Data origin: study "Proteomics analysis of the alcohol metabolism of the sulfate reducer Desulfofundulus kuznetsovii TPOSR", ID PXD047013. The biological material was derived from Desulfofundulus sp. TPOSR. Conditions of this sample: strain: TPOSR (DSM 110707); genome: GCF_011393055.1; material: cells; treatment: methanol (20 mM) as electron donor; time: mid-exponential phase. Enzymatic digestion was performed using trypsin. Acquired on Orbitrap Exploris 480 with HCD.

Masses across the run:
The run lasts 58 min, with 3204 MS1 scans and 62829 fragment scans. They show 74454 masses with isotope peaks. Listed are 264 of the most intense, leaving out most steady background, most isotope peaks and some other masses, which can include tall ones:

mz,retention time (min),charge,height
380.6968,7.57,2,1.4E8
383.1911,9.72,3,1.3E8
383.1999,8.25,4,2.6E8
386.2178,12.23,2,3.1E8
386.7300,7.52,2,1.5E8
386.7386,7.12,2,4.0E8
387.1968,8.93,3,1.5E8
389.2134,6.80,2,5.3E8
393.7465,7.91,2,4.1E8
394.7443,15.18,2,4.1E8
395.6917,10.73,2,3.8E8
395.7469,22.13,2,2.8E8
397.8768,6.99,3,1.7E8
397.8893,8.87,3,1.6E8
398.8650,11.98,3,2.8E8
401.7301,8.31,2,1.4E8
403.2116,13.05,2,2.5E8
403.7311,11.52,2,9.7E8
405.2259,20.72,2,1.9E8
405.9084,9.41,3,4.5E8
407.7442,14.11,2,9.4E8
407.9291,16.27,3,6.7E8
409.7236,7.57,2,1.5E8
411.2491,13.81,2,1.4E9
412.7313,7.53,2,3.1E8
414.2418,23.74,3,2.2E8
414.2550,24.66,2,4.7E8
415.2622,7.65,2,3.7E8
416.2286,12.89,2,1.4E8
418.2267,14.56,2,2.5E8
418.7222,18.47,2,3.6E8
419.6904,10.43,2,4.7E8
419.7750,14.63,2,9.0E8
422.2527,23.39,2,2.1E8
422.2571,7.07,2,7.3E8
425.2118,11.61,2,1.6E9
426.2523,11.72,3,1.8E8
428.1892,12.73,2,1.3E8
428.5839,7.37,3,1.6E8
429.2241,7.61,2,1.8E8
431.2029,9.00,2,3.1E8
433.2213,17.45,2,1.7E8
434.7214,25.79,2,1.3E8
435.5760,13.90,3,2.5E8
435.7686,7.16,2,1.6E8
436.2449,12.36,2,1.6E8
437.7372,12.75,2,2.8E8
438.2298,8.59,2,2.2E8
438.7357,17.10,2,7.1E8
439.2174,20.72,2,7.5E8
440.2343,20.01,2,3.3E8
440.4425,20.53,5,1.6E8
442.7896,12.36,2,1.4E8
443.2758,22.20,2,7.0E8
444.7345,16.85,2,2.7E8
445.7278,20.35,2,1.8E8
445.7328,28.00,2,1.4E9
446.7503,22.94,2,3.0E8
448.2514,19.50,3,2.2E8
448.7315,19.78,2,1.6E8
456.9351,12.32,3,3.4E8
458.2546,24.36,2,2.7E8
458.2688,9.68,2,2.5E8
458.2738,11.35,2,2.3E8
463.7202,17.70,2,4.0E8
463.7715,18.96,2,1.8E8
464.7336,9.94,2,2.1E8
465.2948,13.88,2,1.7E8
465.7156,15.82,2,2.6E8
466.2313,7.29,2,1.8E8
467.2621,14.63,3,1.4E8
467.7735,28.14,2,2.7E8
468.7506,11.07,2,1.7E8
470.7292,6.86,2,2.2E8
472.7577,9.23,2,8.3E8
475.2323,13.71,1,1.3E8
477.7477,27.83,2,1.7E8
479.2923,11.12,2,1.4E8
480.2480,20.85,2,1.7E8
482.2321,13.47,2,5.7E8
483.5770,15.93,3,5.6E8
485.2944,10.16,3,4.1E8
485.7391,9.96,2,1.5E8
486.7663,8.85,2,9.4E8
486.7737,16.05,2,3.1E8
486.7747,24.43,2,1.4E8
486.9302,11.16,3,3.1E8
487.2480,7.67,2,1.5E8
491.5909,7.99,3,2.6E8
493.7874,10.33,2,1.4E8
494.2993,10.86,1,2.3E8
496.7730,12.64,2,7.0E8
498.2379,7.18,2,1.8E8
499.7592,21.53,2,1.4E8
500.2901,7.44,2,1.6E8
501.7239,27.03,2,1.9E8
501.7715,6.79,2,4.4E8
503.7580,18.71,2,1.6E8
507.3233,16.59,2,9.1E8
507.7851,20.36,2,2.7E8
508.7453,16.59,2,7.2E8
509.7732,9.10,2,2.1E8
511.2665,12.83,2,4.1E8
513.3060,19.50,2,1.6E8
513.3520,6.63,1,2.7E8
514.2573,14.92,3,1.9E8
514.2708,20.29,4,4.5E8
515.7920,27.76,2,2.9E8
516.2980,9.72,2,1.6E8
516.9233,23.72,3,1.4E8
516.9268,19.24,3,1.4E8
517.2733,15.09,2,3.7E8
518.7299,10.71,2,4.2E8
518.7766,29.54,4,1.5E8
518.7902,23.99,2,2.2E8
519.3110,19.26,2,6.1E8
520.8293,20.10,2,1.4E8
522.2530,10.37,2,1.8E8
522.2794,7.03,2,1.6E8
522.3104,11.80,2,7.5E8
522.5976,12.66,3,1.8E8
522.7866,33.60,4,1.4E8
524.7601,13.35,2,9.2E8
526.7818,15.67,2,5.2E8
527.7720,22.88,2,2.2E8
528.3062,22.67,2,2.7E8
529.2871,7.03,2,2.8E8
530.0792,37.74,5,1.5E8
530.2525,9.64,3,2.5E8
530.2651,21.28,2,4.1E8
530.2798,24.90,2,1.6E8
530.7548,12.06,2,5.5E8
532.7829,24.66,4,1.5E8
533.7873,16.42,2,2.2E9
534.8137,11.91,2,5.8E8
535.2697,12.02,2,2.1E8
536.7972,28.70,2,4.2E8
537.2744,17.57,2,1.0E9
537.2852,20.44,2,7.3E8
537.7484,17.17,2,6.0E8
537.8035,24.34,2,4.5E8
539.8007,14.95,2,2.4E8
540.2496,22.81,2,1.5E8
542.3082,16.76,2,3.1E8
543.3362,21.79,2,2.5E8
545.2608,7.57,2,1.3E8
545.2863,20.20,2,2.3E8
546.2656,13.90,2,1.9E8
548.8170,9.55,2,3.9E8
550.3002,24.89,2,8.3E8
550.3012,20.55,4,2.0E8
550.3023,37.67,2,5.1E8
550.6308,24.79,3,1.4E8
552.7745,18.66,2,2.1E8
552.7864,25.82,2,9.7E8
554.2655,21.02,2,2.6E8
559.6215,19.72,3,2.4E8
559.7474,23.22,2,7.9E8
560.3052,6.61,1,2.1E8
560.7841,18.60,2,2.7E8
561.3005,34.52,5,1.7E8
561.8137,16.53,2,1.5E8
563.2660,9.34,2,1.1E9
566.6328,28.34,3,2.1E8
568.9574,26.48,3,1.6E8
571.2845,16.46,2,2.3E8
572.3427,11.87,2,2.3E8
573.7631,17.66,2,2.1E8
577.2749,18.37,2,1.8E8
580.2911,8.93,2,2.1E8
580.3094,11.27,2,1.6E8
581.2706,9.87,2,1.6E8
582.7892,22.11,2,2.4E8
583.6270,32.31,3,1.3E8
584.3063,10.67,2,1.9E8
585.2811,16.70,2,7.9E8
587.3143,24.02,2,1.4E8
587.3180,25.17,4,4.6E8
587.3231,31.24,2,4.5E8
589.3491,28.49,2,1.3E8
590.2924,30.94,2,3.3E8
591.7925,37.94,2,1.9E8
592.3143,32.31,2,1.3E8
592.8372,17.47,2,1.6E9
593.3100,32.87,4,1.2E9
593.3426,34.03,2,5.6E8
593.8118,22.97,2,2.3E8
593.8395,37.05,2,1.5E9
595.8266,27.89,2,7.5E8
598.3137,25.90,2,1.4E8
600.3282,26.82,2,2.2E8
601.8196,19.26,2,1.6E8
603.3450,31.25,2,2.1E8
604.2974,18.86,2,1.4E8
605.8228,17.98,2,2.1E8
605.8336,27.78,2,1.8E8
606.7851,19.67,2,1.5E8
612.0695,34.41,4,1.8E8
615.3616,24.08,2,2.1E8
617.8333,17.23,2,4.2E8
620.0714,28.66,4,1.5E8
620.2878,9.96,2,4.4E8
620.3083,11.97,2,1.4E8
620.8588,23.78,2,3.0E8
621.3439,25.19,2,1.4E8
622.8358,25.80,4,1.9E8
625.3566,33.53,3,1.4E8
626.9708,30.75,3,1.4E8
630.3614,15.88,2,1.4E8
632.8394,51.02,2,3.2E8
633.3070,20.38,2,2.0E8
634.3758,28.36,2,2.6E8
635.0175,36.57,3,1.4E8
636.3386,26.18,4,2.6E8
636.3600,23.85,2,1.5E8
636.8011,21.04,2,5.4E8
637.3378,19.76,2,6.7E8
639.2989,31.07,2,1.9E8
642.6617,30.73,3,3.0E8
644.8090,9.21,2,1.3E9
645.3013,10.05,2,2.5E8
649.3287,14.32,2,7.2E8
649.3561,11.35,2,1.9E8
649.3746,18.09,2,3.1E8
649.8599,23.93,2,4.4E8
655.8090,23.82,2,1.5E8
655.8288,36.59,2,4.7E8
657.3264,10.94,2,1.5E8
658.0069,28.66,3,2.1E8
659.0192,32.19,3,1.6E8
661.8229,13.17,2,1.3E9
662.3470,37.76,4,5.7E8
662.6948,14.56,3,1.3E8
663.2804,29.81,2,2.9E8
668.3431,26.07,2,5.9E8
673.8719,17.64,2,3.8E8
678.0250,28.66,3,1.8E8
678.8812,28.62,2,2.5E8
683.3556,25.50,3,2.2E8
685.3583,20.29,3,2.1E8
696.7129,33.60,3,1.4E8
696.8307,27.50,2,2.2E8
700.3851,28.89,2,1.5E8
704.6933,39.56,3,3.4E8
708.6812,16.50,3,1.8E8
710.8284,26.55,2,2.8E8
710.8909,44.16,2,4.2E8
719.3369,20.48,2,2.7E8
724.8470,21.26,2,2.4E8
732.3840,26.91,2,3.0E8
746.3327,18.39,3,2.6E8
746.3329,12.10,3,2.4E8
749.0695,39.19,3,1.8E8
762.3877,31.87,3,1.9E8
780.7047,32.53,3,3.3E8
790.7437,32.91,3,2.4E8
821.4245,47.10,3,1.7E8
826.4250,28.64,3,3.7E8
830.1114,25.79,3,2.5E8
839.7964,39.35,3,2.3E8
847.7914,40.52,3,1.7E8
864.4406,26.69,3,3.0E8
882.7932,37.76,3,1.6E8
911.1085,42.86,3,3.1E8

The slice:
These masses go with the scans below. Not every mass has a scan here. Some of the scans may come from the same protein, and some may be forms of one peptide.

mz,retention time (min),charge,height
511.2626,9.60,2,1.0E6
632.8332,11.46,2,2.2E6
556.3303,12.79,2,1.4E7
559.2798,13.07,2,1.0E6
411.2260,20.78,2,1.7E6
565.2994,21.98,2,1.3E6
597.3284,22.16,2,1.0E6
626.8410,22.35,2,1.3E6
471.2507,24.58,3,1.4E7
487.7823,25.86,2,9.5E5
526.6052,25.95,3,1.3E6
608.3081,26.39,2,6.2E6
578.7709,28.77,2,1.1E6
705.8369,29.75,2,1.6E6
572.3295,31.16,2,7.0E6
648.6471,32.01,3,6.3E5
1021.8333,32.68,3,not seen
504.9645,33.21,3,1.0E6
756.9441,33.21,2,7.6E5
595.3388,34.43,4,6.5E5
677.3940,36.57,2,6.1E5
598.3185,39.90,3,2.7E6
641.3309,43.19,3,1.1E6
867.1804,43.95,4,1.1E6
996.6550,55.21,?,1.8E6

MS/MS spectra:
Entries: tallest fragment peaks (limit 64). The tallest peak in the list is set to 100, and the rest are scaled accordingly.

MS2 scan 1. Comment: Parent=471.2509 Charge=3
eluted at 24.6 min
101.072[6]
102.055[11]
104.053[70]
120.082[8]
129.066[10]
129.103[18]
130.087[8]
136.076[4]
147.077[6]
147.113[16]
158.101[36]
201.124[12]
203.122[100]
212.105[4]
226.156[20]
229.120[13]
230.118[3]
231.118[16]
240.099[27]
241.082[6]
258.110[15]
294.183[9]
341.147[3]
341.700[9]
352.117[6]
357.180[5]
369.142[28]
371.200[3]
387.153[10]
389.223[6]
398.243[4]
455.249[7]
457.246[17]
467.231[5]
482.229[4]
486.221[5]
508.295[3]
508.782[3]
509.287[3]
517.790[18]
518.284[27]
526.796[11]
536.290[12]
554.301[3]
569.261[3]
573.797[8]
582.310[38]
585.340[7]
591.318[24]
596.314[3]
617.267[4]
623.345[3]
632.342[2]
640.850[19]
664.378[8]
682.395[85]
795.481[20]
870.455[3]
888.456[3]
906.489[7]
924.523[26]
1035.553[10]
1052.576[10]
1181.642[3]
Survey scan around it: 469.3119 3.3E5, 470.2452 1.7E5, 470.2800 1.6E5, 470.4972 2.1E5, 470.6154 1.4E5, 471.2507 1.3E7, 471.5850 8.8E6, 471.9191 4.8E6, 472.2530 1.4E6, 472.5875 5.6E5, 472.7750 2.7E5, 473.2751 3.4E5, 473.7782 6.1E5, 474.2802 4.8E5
Annotated peaks: y1 (147.113), y2 (294.183), y3 (457.246), y4 (585.340), y5 (682.395), y5(2+) (341.700), y6 (795.481), y6(2+) (398.243), y7 (924.523), y8 (1052.576), y8(2+) (526.796), y9 (1181.642), y9(2+) (591.318), y10(2+) (640.850), b2 (231.118), b5 (617.267), y1-H2O (129.103), y1-NH3 (130.087), y8-NH3 (1035.553), y8-H2O(2+) (517.790), y8-NH3(2+) (518.284), y9-H2O(2+) (582.310), y10-NH3(2+) (632.342), a2 (203.122), VE-CO internal (201.124), PK internal (226.156), VE internal (229.120), EQ-H2O internal (240.099), EQ internal (258.110), VEQ internal (357.180), EQE-H2O internal (369.142), EQE internal (387.153), PKY internal (389.223), VEQE internal (486.221), PKYF internal (536.290), Q immonium (101.072), E immonium (102.055), M immonium (104.053), F immonium (120.082), Y immonium (136.076)
Candidate: MVEQELPKYFK
Probability correct: 0.99
Source protein: 2-oxoglutarate ferredoxin oxidoreductase subunit beta (SAMN02745219_02101, A0A1M6HU90, Desulfofundulus thermosubterraneus)

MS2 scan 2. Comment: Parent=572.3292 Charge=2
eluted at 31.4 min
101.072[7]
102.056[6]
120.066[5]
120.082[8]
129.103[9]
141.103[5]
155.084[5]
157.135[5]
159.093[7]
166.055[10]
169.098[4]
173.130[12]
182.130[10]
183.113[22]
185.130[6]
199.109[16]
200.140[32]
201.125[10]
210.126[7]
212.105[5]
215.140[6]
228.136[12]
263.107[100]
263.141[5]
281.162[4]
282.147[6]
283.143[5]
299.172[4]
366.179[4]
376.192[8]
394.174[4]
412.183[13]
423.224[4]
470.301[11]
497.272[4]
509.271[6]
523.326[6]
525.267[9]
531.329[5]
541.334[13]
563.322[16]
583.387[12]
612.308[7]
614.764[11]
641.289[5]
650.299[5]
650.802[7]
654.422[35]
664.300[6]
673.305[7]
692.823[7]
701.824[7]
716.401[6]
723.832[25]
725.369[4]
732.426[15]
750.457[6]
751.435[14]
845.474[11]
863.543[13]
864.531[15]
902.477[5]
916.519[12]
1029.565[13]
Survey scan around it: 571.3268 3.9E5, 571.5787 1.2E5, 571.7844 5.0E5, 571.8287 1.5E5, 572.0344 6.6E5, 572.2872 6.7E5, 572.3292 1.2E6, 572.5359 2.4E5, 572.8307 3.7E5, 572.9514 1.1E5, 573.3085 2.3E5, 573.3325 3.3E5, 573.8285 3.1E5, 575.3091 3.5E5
Annotated peaks: nothing assigned
Candidate: unidentified

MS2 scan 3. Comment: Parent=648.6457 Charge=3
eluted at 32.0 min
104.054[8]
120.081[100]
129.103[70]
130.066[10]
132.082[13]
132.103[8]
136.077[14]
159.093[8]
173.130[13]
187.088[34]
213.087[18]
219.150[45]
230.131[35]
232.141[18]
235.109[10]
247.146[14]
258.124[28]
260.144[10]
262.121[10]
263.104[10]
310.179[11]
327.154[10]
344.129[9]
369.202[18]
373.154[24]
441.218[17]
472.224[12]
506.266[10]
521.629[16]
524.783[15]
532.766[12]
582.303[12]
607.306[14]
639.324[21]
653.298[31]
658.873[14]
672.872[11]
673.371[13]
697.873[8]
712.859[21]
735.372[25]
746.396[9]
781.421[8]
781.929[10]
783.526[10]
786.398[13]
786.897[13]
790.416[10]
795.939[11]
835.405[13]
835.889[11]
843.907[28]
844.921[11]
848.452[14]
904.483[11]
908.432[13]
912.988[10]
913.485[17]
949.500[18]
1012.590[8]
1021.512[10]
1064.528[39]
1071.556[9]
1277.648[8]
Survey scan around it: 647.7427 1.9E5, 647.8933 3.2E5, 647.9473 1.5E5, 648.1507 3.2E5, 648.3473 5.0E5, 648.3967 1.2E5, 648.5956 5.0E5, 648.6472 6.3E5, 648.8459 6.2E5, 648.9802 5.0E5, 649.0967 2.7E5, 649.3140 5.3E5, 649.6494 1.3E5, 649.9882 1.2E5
Annotated peaks: y2 (232.141), y3 (369.202), y4 (506.266), y5 (607.306), y6 (735.372), y7 (848.452), y8 (949.500), y9 (1064.528), y9(2+) (532.766), y10(2+) (582.303), y11 (1277.648), y11(2+) (639.324), y12(2+) (712.859), y13(2+) (786.398), y14(2+) (843.907), b2 (258.124), b3 (373.154), y14-NH3(2+) (835.405), a2 (230.131), DF-CO internal (235.109), FN internal (262.121), DF internal (263.104), F immonium (120.081), W immonium (159.093), y13(2+) 13C (786.897)
Candidate: AWDFFNVDTIQTHHGR
Probability correct: 0.99
Source protein: 2-oxoglutarate ferredoxin oxidoreductase subunit beta (SAMN02745219_02101, A0A1M6HU90, Desulfofundulus thermosubterraneus)

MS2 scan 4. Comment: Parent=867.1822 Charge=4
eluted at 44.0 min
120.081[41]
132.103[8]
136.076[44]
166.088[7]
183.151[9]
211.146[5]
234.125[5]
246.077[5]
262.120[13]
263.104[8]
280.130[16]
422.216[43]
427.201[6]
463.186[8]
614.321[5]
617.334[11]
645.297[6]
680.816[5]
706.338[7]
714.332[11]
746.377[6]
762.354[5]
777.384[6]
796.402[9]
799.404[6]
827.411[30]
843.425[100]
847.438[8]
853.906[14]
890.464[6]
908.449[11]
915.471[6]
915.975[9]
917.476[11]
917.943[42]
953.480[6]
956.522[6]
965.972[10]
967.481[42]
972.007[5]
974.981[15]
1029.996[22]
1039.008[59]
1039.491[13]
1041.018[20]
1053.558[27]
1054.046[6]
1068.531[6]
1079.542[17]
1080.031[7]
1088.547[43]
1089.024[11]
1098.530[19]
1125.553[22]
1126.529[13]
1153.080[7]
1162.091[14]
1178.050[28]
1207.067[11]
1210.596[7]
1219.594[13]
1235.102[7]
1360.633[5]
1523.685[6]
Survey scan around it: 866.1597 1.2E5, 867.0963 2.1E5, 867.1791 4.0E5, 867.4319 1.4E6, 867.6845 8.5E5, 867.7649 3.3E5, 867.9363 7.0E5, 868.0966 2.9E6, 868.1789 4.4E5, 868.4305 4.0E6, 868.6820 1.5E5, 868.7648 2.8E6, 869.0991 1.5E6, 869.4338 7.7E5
Annotated peaks: y5 (617.334), y6 (746.377), y7 (843.425), y7(2+) (422.216), y8 (956.522), y9 (1053.558), y16(2+) (915.471), y17(2+) (972.007), b7 (714.332), b8 (827.411), b12(2+) (645.297), b13 (1360.633), b13(2+) (680.816), b14 (1523.685), b14(2+) (762.354), b21(2+) (1125.553), b22(2+) (1207.067), y21-NH3(2+) (1219.594), LP-CO internal (183.151), LP internal (211.146), PSYD internal (463.186), F immonium (120.081), Y immonium (136.076), y16(2+) 13C (915.975)
Candidate: SGHGFLDLPSYDAYLAGKLEDYPLPEEELAR
Probability correct: 0.90
Source protein: Tryptophan synthase beta chain (trpB, A0A1M6HEH4, Desulfofundulus thermosubterraneus)

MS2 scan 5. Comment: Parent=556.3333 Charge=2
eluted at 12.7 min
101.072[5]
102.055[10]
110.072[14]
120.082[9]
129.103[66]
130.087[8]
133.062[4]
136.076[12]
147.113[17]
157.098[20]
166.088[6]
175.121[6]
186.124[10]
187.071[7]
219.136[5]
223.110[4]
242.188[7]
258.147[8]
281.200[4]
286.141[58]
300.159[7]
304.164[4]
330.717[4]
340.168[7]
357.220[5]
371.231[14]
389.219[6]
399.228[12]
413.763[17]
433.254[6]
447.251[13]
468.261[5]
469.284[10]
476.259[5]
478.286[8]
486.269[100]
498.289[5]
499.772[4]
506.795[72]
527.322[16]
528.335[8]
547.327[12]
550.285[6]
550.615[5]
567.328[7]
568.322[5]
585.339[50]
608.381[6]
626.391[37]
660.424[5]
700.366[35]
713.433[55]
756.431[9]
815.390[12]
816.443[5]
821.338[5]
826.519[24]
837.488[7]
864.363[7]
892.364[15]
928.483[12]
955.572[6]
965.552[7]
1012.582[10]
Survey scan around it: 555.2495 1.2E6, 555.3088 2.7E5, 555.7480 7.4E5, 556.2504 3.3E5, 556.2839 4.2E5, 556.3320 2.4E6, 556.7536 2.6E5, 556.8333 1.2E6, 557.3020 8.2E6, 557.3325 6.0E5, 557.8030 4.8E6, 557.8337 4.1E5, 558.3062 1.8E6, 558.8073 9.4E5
Annotated peaks: y1 (147.113), y4 (389.219), y5 (486.269), y6 (585.339), y7 (713.433), y7(2+) (357.220), y8 (826.519), y8(2+) (413.763), y9(2+) (478.286), y10 (1012.582), y10(2+) (506.795), b2 (157.098), b3 (286.141), b4 (399.228), b5 (527.322), b6 (626.391), b9 (837.488), b10 (965.552), y1-NH3 (130.087), y9-H2O(2+) (469.284), b6-H2O (608.381), a2 (129.103), a3 (258.147), a4 (371.231), precursor-H2O(2+) (547.327), GE internal (187.071), IK internal (242.188), GEI internal (300.159), Q immonium (101.072), E immonium (102.055)
Candidate: VGEIKVPGGQK
Probability correct: 0.99
Source protein: 2-oxoglutarate ferredoxin oxidoreductase subunit beta (SAMN02745219_02101, A0A1M6HU90, Desulfofundulus thermosubterraneus)

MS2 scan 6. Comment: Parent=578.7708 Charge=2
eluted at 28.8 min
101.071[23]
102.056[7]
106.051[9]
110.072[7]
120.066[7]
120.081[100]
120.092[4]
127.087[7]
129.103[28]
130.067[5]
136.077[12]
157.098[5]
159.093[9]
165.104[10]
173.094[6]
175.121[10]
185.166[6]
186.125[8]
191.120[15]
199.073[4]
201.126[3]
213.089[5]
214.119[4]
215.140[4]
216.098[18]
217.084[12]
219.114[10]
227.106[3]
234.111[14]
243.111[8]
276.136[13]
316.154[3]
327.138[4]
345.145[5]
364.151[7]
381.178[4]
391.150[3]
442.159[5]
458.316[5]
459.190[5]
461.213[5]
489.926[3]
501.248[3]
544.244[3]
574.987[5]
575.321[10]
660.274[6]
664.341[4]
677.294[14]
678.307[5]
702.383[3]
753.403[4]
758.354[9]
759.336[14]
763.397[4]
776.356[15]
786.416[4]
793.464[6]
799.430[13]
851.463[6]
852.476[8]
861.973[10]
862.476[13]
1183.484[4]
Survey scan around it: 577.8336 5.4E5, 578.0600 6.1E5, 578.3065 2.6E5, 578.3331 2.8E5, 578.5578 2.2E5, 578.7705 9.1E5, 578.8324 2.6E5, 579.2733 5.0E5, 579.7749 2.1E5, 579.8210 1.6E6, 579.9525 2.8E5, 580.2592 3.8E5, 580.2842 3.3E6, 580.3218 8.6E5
Annotated peaks: y1 (106.051), y2 (234.111), y3 (381.178), b2 (219.114), b4 (461.213), b6 (677.294), b7 (776.356), y2-H2O (216.098), y2-NH3 (217.084), y3-NH3 (364.151), y6-H2O (678.307), b5-H2O (544.244), b6-NH3 (660.274), b7-H2O (758.354), b7-NH3 (759.336), a2 (191.120), NQ internal (243.111), FQ internal (276.136), TDV internal (316.154), Q immonium (101.071), F immonium (120.081)
Candidate: AFNQTDVFQS
Probability correct: 0.99
Source protein: Tryptophan synthase beta chain (trpB, A0A1M6HEH4, Desulfofundulus thermosubterraneus)

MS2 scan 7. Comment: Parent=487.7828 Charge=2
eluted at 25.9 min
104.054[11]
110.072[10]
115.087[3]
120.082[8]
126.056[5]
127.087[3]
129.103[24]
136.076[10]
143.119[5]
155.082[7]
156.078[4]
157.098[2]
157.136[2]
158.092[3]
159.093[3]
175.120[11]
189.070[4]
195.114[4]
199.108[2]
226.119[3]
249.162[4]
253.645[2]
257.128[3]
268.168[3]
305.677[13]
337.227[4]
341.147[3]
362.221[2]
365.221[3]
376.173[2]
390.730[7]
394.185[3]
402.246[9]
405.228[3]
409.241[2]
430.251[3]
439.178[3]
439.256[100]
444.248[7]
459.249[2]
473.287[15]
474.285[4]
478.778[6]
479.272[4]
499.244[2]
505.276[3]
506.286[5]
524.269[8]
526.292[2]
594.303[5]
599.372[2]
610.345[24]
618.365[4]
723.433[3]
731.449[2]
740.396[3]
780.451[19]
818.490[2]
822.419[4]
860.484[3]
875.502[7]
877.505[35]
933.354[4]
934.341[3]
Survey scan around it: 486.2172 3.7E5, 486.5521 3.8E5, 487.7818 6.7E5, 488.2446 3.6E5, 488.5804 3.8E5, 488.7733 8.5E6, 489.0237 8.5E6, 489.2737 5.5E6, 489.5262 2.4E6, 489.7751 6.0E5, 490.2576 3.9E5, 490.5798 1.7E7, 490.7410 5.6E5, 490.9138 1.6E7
Annotated peaks: y1 (175.120), y4 (402.246), y5 (473.287), y6 (610.345), y6(2+) (305.677), y7 (723.433), y7(2+) (362.221), y8 (780.451), y8(2+) (390.730), y9 (877.505), y9(2+) (439.256), b2 (195.114), b4 (365.221), y1-NH3 (158.092), y9-NH3 (860.484), a4 (337.227), precursor-H2O(2+) (478.778), precursor-NH3(2+) (479.272), PG-CO internal (127.087), PG internal (155.082), PGI internal (268.168), PGIH internal (405.228), H immonium (110.072)
Candidate: PPGIHAGGLR
Probability correct: 0.99
Source protein: Tryptophan synthase beta chain (trpB, A0A1M6HEH4, Desulfofundulus thermosubterraneus)

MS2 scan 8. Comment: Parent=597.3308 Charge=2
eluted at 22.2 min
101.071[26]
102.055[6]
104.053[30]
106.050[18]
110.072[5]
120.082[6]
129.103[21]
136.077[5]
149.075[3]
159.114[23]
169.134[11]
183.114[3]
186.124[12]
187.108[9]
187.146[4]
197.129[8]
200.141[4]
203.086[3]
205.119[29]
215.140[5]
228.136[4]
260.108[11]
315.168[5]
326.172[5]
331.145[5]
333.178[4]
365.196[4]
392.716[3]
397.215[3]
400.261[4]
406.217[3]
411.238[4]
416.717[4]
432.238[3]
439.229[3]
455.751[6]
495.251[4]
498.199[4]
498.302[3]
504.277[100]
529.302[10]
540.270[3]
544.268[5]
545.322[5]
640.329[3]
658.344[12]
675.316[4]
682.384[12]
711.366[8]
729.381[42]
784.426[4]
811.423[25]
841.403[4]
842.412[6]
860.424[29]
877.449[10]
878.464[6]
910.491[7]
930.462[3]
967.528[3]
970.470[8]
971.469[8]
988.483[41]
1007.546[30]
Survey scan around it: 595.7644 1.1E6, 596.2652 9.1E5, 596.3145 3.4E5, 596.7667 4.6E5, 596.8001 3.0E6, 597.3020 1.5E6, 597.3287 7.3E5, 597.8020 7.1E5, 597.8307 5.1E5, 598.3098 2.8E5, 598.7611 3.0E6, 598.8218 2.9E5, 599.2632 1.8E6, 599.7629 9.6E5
Annotated peaks: nothing assigned
Candidate: none found

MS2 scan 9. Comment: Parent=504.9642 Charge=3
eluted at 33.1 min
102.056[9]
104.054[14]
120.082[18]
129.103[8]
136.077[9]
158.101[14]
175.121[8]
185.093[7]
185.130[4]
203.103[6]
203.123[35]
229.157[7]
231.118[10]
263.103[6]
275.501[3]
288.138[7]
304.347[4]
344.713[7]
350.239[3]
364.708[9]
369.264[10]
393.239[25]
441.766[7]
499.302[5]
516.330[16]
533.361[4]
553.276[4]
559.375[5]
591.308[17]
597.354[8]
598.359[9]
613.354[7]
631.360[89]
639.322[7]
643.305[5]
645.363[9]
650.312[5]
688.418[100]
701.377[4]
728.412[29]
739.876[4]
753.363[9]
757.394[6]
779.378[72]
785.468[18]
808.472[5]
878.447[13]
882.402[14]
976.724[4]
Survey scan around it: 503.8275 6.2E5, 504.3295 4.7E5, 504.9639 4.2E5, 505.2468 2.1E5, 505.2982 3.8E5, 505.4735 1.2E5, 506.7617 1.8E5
Annotated peaks: y1 (175.121), y6 (688.418), y6(2+) (344.713), y7 (785.468), y7(2+) (393.239), y8(2+) (441.766), b3 (369.264), b4 (516.330), b5 (631.360), b6 (728.412), b6(2+) (364.708), b4-NH3 (499.302), b5-H2O (613.354), FD internal (263.103), F immonium (120.082)
Candidate: RVIFDPPPGLFVR
Probability correct: 0.99
Source protein: DNA processing protein (SAMN02745219_01321, A0A1M6EXR1, Desulfofundulus thermosubterraneus)

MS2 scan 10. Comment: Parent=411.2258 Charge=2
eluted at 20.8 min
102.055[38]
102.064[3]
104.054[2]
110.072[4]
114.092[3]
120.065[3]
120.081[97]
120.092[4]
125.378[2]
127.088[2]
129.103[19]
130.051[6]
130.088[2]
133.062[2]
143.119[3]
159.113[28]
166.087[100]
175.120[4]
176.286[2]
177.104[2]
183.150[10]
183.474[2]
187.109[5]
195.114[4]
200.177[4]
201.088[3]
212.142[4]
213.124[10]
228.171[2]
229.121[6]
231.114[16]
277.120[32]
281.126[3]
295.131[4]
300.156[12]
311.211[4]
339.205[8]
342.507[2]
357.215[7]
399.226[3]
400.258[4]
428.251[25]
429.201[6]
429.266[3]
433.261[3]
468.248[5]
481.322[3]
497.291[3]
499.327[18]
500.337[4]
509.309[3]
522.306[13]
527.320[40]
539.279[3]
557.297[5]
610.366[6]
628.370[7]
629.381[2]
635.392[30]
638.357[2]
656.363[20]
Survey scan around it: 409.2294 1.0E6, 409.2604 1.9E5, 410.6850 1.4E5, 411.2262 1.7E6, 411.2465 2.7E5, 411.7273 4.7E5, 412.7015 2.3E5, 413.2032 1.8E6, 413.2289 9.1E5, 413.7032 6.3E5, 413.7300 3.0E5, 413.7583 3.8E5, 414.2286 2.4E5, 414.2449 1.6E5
Annotated peaks: y1 (166.087), y2 (295.131), b2 (228.171), b3 (357.215), b4 (428.251), b5 (527.320), b6 (656.363), y2-H2O (277.120), b3-H2O (339.205), b5-H2O (509.309), b6-H2O (638.357), a2 (200.177), a4 (400.258), a5 (499.327), a6 (628.370), EA internal (201.088), VE internal (229.121), VEA internal (300.156), VEAV internal (399.226), EAVE internal (429.201), E immonium (102.055), F immonium (120.081)
Candidate: KVEAVEF
Probability correct: 0.95
Source protein: Putative pyruvate, phosphate dikinase regulatory protein (SAMN02745219_00018, A0A1M6A5T5, Desulfofundulus thermosubterraneus)

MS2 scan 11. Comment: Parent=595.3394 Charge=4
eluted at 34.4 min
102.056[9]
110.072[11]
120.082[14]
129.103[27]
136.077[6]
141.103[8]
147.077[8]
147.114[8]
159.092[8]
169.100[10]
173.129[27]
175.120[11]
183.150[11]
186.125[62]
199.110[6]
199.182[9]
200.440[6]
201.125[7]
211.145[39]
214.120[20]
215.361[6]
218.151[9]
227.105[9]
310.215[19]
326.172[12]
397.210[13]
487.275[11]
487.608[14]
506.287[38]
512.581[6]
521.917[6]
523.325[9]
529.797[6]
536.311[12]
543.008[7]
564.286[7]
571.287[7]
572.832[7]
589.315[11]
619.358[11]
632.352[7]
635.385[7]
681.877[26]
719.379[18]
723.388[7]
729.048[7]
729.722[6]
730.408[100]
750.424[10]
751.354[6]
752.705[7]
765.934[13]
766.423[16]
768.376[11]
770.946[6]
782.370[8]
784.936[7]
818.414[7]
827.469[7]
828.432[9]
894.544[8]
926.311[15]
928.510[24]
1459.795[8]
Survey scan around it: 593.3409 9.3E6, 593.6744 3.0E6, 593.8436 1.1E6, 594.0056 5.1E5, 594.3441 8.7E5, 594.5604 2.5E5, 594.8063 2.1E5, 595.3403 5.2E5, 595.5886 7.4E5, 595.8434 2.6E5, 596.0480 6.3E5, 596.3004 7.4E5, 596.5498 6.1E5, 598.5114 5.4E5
Annotated peaks: y1 (175.120), y4 (506.287), y5 (619.358), y7 (894.544), y11(2+) (681.877), y12 (1459.795), y12(2+) (730.408), y12(3+) (487.275), y13(2+) (765.934), y16(2+) (928.510), b2 (214.120), b5 (523.325), a2 (186.125), AP-CO internal (141.103), AP internal (169.100), PL-CO internal (183.150), PE-CO internal (199.110), PL internal (211.145), PE internal (227.105), VPL internal (310.215), VPE internal (326.172), PEVA internal (397.210), PLVPE internal (536.311), E immonium (102.056), H immonium (110.072), F immonium (120.082), y12(3+) 13C (487.608)
Candidate: NVPLVPEVAPPEEIFKLPPHR
Probability correct: 0.90
Source protein: Putative pyruvate, phosphate dikinase regulatory protein (SAMN02745219_00018, A0A1M6A5T5, Desulfofundulus thermosubterraneus)

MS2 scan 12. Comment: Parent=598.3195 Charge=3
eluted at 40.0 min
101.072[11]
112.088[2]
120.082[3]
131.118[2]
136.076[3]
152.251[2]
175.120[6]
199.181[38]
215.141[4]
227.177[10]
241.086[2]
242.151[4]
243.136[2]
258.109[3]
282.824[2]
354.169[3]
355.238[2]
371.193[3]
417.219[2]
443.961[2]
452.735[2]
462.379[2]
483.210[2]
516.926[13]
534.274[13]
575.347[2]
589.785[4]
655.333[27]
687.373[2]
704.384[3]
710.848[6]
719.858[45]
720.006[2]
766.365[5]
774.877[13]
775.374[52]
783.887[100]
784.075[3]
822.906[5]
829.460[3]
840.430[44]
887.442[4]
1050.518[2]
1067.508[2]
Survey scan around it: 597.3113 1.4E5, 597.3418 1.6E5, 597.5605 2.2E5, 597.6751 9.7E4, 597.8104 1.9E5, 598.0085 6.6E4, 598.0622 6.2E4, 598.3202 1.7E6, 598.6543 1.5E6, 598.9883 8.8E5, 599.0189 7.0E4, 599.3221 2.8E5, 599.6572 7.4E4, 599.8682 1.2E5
Annotated peaks: y1 (175.120), y4 (575.347), y5 (704.384), y6(2+) (417.219), y7(2+) (452.735), y8(2+) (534.274), y10(2+) (655.333), y11(2+) (719.858), y12(2+) (783.887), y13(2+) (840.430), b2 (227.177), b3 (355.238), y5-NH3 (687.373), y7-NH3 (887.442), y8-NH3 (1050.518), y9-H2O(2+) (589.785), y11-H2O(2+) (710.848), y12-H2O(2+) (774.877), y12-NH3(2+) (775.374), a2 (199.181), EL-CO internal (215.141), LQ internal (242.151), EL internal (243.136), QE internal (258.109), LQE internal (371.193), Q immonium (101.072), R-NH3 immonium (112.088), Y immonium (136.076)
Candidate: ILQELEYAEEIMRR
Probability correct: 0.99
Source protein: Putative pyruvate, phosphate dikinase regulatory protein (SAMN02745219_00018, A0A1M6A5T5, Desulfofundulus thermosubterraneus)

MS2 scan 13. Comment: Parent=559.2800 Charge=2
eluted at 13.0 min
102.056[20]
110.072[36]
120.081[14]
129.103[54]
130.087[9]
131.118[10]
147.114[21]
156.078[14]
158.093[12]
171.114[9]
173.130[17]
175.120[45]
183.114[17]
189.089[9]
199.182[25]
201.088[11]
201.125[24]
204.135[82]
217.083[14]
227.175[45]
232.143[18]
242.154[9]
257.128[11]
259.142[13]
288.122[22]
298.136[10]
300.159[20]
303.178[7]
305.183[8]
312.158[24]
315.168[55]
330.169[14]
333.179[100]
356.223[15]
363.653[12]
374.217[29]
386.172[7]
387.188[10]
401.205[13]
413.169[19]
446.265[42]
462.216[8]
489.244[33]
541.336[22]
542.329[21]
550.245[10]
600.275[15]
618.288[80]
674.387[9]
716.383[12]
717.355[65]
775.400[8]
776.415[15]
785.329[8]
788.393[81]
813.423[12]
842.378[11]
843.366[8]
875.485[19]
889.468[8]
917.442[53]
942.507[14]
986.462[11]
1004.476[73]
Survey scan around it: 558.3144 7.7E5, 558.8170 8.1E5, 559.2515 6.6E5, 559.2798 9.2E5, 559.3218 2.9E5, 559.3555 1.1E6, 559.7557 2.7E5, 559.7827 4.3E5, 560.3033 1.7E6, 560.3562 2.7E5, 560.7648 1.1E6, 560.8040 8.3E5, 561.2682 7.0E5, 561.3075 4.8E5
Annotated peaks: y1 (175.120), y2 (232.143), y3 (303.178), y4 (374.217), y5 (489.244), y6 (618.288), y7 (717.355), y8 (788.393), y9 (917.442), y10 (1004.476), b2 (201.125), b3 (330.169), b4 (401.205), y1-NH3 (158.093), y6-H2O (600.275), y10-H2O (986.462), b2-H2O (183.114), b3-H2O (312.158), a2 (173.130), AV internal (171.114), SE-CO internal (189.089), EA internal (201.088), SE internal (217.083), SEA internal (288.122), EAV internal (300.159), SEAV internal (387.188), E immonium (102.056)
Candidate: ISEAVEDAAGR
Probability correct: 0.99
Source protein: Tryptophan synthase beta chain (trpB, A0A1M6HEH4, Desulfofundulus thermosubterraneus)

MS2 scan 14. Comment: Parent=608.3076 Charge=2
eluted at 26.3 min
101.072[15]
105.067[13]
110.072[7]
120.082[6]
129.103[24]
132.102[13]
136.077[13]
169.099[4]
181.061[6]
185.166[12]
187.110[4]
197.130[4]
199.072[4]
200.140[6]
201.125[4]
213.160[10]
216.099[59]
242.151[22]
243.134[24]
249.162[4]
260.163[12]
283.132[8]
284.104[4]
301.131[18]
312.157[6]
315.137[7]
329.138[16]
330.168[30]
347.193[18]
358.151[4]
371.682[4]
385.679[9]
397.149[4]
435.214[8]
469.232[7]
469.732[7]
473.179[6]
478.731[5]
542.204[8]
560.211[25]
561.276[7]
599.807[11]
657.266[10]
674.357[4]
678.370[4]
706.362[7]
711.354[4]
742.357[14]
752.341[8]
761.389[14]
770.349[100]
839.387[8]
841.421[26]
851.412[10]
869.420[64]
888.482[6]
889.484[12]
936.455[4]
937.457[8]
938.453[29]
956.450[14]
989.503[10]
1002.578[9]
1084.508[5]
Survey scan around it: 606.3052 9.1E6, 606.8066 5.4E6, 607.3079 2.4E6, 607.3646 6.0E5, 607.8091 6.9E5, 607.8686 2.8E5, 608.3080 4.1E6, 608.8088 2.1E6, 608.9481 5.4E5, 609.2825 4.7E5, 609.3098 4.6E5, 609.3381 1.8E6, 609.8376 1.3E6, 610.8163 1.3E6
Annotated peaks: y1 (132.102), y2 (260.163), y3 (347.193), b2 (301.131), b3 (358.151), b4 (473.179), b5 (560.211), b6 (657.266), b6(2+) (329.138), b7 (770.349), b7(2+) (385.679), b8 (869.420), b8(2+) (435.214), b9 (956.450), b9(2+) (478.731), b10 (1084.508), y2-H2O (242.151), y2-NH3 (243.134), y3-NH3 (330.168), b5-H2O (542.204), b7-H2O (752.341), b8-H2O (851.412), a7 (742.357), a8 (841.421), VS-H2O internal (169.099), LV-CO internal (185.166), VS internal (187.110), LV internal (213.160), SQ internal (216.099), HGDS internal (397.149), Q immonium (101.072), H immonium (110.072), Y immonium (136.077)
Candidate: YHGDSPLVSQL
Probability correct: 0.99
Source protein: Tryptophan synthase beta chain (trpB, A0A1M6HEH4, Desulfofundulus thermosubterraneus)

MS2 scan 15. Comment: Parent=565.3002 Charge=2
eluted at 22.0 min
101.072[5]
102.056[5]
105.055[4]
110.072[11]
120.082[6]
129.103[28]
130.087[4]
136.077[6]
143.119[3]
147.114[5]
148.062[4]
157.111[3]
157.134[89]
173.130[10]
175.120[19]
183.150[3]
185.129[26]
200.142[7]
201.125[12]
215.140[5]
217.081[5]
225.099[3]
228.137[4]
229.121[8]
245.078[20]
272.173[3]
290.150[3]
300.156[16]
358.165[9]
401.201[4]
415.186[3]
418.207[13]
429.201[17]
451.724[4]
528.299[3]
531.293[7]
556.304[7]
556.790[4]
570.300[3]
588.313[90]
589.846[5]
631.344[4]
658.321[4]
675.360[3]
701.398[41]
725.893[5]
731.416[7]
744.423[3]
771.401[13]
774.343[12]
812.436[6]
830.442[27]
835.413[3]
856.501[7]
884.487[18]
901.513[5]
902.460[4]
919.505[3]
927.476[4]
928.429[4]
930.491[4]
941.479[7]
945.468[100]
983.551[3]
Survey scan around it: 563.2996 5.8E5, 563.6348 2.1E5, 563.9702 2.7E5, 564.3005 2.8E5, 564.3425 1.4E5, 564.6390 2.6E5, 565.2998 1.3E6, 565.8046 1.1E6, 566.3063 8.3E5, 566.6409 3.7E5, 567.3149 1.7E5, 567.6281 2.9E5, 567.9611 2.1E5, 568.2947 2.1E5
Annotated peaks: y1 (175.120), y2 (290.150), y3 (418.207), y4 (531.293), y5 (588.313), y6 (701.398), y7 (830.442), y8 (945.468), b2 (185.129), b3 (300.156), b4 (429.201), y1-H2O (157.111), y5-H2O (570.300), y7-H2O (812.436), a2 (157.134), precursor-NH3(2+) (556.790), ID-CO internal (201.125), DE-CO internal (217.081), ID internal (229.121), DE internal (245.078), IDE internal (358.165), DELG internal (415.186), Q immonium (101.072), E immonium (102.056)
Candidate: AIDELGIQDR
Probability correct: 0.99
Source protein: 2-oxoglutarate ferredoxin oxidoreductase subunit beta (SAMN02745219_02101, A0A1M6HU90, Desulfofundulus thermosubterraneus)

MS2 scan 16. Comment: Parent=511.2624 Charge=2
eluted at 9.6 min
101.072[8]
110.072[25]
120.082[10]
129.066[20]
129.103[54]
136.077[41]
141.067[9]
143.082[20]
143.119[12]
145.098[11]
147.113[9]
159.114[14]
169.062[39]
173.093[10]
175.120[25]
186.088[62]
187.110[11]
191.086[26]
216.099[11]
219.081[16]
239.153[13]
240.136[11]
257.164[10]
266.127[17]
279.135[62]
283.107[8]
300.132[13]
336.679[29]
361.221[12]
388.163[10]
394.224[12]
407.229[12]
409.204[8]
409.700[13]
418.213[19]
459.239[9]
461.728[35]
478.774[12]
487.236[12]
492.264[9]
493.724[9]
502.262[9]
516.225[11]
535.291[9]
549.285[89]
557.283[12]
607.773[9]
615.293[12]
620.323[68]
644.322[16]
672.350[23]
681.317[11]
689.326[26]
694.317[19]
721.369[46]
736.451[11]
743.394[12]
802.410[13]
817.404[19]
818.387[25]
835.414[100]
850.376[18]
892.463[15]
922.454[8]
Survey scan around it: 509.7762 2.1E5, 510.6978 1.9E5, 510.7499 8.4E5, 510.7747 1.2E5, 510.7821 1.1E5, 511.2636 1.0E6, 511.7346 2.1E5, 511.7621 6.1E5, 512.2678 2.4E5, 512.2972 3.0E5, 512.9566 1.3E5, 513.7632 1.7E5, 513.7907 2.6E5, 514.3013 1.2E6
Annotated peaks: y2 (279.135), y3 (407.229), y4 (535.291), y5 (672.350), y5(2+) (336.679), y6 (835.414), y6(2+) (418.213), y7 (922.454), y7(2+) (461.728), b2 (187.110), b4 (487.236), b5 (615.293), b6 (743.394), y6-NH3 (818.387), y6-NH3(2+) (409.700), a2 (159.114), a4 (459.239), precursor-H2O(2+) (502.262), SYH internal (388.163), HQK internal (394.224), SYHQ internal (516.225), Q immonium (101.072), H immonium (110.072), Y immonium (136.077)
Candidate: VSYHQKPY
Probability correct: 0.99
Source protein: Tryptophan synthase beta chain (trpB, A0A1M6HEH4, Desulfofundulus thermosubterraneus)

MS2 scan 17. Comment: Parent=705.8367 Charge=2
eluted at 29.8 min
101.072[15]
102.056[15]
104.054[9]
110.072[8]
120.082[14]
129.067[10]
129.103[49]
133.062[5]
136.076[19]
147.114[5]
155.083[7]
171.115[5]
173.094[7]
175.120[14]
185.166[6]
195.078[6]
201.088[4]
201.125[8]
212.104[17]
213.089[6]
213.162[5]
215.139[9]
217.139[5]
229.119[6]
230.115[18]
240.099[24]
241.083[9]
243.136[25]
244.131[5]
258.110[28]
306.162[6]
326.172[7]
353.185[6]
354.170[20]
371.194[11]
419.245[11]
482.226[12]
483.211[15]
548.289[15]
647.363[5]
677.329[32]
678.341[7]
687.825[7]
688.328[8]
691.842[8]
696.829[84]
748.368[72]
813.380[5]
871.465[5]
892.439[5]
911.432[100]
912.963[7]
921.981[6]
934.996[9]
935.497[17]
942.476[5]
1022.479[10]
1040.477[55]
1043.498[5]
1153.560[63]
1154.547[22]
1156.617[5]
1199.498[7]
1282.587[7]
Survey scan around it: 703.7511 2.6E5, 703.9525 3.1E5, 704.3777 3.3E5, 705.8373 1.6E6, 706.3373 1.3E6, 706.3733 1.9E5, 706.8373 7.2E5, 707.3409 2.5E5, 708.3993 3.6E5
Annotated peaks: y1 (175.120), y2 (306.162), y3 (419.245), y4 (548.289), y5 (677.329), y6 (748.368), y7 (911.432), y8 (1040.477), y9 (1153.560), b2 (258.110), b3 (371.194), b2-H2O (240.099), b2-NH3 (241.083), b3-H2O (353.185), b3-NH3 (354.170), b4-H2O (482.226), b4-NH3 (483.211), a1 (101.072), a2 (230.115), precursor-H2O(2+) (696.829), AE-CO internal (173.094), AE internal (201.088), EL-CO internal (215.139), EL internal (243.136), E immonium (102.056), M immonium (104.054), Y immonium (136.076)
Candidate: QELEYAEEIMR
Probability correct: 0.99
Source protein: Putative pyruvate, phosphate dikinase regulatory protein (SAMN02745219_00018, A0A1M6A5T5, Desulfofundulus thermosubterraneus)

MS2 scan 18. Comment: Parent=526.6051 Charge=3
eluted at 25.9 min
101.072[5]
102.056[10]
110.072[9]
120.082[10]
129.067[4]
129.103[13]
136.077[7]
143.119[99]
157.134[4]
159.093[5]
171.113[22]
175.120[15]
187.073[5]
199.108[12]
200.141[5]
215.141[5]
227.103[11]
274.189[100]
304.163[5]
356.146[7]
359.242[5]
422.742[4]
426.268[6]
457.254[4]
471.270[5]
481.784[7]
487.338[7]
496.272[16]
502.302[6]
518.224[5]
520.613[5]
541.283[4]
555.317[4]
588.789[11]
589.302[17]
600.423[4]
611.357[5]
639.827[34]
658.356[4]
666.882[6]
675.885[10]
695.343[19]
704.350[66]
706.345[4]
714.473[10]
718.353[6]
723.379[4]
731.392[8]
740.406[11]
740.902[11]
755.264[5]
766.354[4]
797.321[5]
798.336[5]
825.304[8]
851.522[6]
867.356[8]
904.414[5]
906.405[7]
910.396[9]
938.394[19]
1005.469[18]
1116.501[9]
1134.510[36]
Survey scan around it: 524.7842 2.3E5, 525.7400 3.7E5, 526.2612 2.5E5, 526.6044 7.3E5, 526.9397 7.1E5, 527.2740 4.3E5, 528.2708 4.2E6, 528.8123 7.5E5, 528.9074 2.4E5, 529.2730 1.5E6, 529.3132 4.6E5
Annotated peaks: y1 (175.120), y2 (274.189), y4 (502.302), y7(2+) (422.742), y8(2+) (496.272), y10(2+) (589.302), y11(2+) (639.827), y12(2+) (704.350), b2 (171.113), y12-H2O(2+) (695.343), a2 (143.119), GE internal (187.073), E immonium (102.056), F immonium (120.082)
Candidate: GIETGEFRADLDVR
Probability correct: 0.99
Source protein: Transcriptional regulator, TetR family (SAMN02745219_01815, A0A1M6GSI6, Desulfofundulus thermosubterraneus)

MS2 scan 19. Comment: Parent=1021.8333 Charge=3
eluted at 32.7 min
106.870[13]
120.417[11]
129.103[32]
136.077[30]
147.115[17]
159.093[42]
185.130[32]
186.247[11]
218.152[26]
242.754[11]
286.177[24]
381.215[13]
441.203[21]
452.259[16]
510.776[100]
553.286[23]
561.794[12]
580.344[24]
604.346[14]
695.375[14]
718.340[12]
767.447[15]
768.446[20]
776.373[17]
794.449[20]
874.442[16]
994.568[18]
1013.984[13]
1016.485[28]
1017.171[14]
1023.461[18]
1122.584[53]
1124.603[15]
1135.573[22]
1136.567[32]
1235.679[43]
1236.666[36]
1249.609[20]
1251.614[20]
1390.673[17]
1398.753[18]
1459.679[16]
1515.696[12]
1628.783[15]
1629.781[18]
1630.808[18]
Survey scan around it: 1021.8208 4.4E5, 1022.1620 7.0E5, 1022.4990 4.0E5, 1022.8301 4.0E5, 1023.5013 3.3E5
Annotated peaks: y1 (147.115), y2 (218.152), y3 (381.215), y4 (452.259), y5 (580.344), y6 (695.375), y7 (794.449), y9(2+) (510.776), y10 (1135.573), y11 (1249.609), y12(2+) (718.340), b2 (185.130), b3 (286.177), b7 (767.447), b10 (1122.584), b10(2+) (561.794), b11 (1235.679), b12 (1398.753), b14 (1628.783), y1-H2O (129.103), b10-NH3(2+) (553.286), DPEV internal (441.203), Y immonium (136.077), W immonium (159.093), b14 13C (1629.781)
Candidate: IATPLRDPEEIYDDWNDPEVDKAYAK
Probability correct: 0.99
Source protein: Uncharacterized protein (SAMN02745219_01215, A0A1M6EJ20, Desulfofundulus thermosubterraneus)

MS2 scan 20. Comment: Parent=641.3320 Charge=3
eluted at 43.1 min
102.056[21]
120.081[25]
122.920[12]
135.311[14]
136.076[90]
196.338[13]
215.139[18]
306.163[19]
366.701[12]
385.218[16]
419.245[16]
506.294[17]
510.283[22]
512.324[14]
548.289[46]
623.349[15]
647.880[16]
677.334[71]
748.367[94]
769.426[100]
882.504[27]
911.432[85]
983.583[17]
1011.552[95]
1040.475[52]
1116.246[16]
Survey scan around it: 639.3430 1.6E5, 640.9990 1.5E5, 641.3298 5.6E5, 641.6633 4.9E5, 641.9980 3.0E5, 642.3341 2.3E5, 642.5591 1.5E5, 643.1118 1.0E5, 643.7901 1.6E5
Relative to scan 17, this peptide measures about 511.32 Da heavier. The peaks in common include that scan's y2, y3, y4, y5, y6, y7 and y8. Shifted by that mass: that scan's b2 to 769.426 (b6 here), b3 to 882.504 (b7 here).
Annotated peaks: y2 (306.163), y3 (419.245), y4 (548.289), y5 (677.334), y6 (748.367), y7 (911.432), y8 (1040.475), b4 (512.324), b6 (769.426), b6(2+) (385.218), b7 (882.504), b8 (1011.552), b5-NH3 (623.349), a1 (102.056), Y immonium (136.076)
Candidate: ERILQELEYAEEIMR
Probability correct: 0.99
Source protein: Putative pyruvate, phosphate dikinase regulatory protein (SAMN02745219_00018, A0A1M6A5T5, Desulfofundulus thermosubterraneus)

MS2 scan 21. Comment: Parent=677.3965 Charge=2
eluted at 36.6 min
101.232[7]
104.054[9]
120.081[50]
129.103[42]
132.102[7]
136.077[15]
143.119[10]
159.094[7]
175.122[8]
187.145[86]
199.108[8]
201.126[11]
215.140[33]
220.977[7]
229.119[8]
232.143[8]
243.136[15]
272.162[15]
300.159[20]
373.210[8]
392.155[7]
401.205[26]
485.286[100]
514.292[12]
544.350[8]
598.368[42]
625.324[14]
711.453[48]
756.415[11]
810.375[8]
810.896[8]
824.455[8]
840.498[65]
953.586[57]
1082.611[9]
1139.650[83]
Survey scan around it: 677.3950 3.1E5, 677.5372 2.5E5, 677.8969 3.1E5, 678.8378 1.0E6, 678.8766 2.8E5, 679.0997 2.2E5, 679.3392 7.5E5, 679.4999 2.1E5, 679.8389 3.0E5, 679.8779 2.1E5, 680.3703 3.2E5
Annotated peaks: y1 (175.122), y2 (232.143), y5 (485.286), y6 (598.368), y7 (711.453), y8 (840.498), y9 (953.586), y10 (1082.611), y11 (1139.650), b2 (215.140), b3 (272.162), b4 (401.205), b5 (514.292), b7 (756.415), b6-H2O (625.324), a2 (187.145), a4 (373.210), EL internal (243.136), LGE internal (300.159)
Candidate: TLGELELLPGVGR
Probability correct: 0.99
Source protein: Endonuclease III (nth, A0A1M6K7T0, Desulfofundulus thermosubterraneus)

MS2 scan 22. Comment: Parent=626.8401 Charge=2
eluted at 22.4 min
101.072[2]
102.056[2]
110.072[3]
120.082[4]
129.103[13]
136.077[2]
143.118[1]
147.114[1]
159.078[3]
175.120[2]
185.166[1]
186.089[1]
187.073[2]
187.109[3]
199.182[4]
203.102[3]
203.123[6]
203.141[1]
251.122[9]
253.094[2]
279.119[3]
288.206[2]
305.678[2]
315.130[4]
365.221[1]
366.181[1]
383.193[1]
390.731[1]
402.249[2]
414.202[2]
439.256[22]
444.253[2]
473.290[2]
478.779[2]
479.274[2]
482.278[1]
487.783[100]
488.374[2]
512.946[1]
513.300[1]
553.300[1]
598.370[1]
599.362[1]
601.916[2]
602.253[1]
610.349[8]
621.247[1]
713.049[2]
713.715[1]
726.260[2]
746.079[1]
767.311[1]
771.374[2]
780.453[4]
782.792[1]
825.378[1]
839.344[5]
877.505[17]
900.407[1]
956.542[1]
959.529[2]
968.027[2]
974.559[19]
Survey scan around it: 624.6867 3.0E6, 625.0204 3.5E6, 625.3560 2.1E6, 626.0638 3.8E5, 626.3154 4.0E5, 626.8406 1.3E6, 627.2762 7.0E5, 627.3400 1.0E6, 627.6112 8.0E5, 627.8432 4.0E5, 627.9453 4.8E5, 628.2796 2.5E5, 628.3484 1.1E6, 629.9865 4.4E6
Against scan 7, the neutral mass is about 278.11 Da heavier. Shared peaks include that scan's y4, y5, y6, y6(2+), y8, y8(2+), y9 and y9(2+).
Annotated peaks: y1 (175.120), y2 (288.206), y4 (402.249), y5 (473.290), y6 (610.349), y6(2+) (305.678), y8 (780.453), y8(2+) (390.731), y9 (877.505), y9(2+) (439.256), y10 (974.559), y10(2+) (487.783), y11(2+) (553.300), b2 (279.119), y10-NH3(2+) (479.274), a2 (251.122), AGG internal (186.089), PPGI internal (365.221), H immonium (110.072), F immonium (120.082)
Candidate: FMPPGIHAGGLR
Probability correct: 0.99
Source protein: Tryptophan synthase beta chain (trpB, A0A1M6HEH4, Desulfofundulus thermosubterraneus)

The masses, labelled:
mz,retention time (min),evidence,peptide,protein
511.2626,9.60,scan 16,VSYHQKPY,trpB
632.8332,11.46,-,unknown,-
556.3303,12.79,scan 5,VGEIKVPGGQK,2-oxoglutarate ferredoxin oxidoreductase subunit beta (A0A1M6HU90)
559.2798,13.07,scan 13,ISEAVEDAAGR,trpB
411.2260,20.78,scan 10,KVEAVEF,"Putative pyruvate, phosphate dikinase regulatory protein (A0A1M6A5T5)"
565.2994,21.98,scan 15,AIDELGIQDR,2-oxoglutarate ferredoxin oxidoreductase subunit beta (A0A1M6HU90)
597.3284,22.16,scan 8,unknown,-
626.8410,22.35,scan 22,FMPPGIHAGGLR,trpB
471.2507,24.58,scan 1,MVEQELPKYFK,2-oxoglutarate ferredoxin oxidoreductase subunit beta (A0A1M6HU90)
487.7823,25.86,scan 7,PPGIHAGGLR,trpB
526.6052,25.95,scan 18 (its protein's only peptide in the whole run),GIETGEFRADLDVR,"Transcriptional regulator, TetR family (A0A1M6GSI6) (rests on one peptide)"
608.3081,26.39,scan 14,YHGDSPLVSQL,trpB
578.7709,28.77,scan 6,AFNQTDVFQS,trpB
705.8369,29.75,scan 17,QELEYAEEIMR,"Putative pyruvate, phosphate dikinase regulatory protein (A0A1M6A5T5)"
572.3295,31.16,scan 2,unknown,-
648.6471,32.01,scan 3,AWDFFNVDTIQTHHGR,2-oxoglutarate ferredoxin oxidoreductase subunit beta (A0A1M6HU90)
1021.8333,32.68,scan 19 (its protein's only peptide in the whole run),IATPLRDPEEIYDDWNDPEVDKAYAK,Uncharacterized protein (A0A1M6EJ20) (rests on one peptide)
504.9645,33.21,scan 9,RVIFDPPPGLFVR,DNA processing protein (A0A1M6EXR1)
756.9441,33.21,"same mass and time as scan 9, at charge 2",RVIFDPPPGLFVR,DNA processing protein (A0A1M6EXR1)
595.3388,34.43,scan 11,NVPLVPEVAPPEEIFKLPPHR,"Putative pyruvate, phosphate dikinase regulatory protein (A0A1M6A5T5)"
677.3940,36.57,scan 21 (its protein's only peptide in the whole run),TLGELELLPGVGR,nth (rests on one peptide)
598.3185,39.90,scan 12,ILQELEYAEEIMRR,"Putative pyruvate, phosphate dikinase regulatory protein (A0A1M6A5T5)"
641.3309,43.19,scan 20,ERILQELEYAEEIMR,"Putative pyruvate, phosphate dikinase regulatory protein (A0A1M6A5T5)"
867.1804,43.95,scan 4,SGHGFLDLPSYDAYLAGKLEDYPLPEEELAR,trpB
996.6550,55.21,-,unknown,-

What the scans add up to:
- Scans 1, 3, 5 and 15: 4 peptides of 2-oxoglutarate ferredoxin oxidoreductase subunit beta (SAMN02745219_02101, A0A1M6HU90, Desulfofundulus thermosubterraneus). These scans cover residues 36-45, 58-73 and 227-248 of its 254 residues.
- Scans 4, 6, 7, 13, 14, 16 and 22: 7 peptides of Tryptophan synthase beta chain (trpB, A0A1M6HEH4, Desulfofundulus thermosubterraneus). These scans cover residues 162-169, 210-220, 328-350, 360-369 and 413-443 of its 454 residues.
- Scans 10, 11, 12, 17 and 20: 5 peptides of Putative pyruvate, phosphate dikinase regulatory protein (SAMN02745219_00018, A0A1M6A5T5, Desulfofundulus thermosubterraneus). These scans cover residues 139-145, 189-209 and 243-258 of its 290 residues.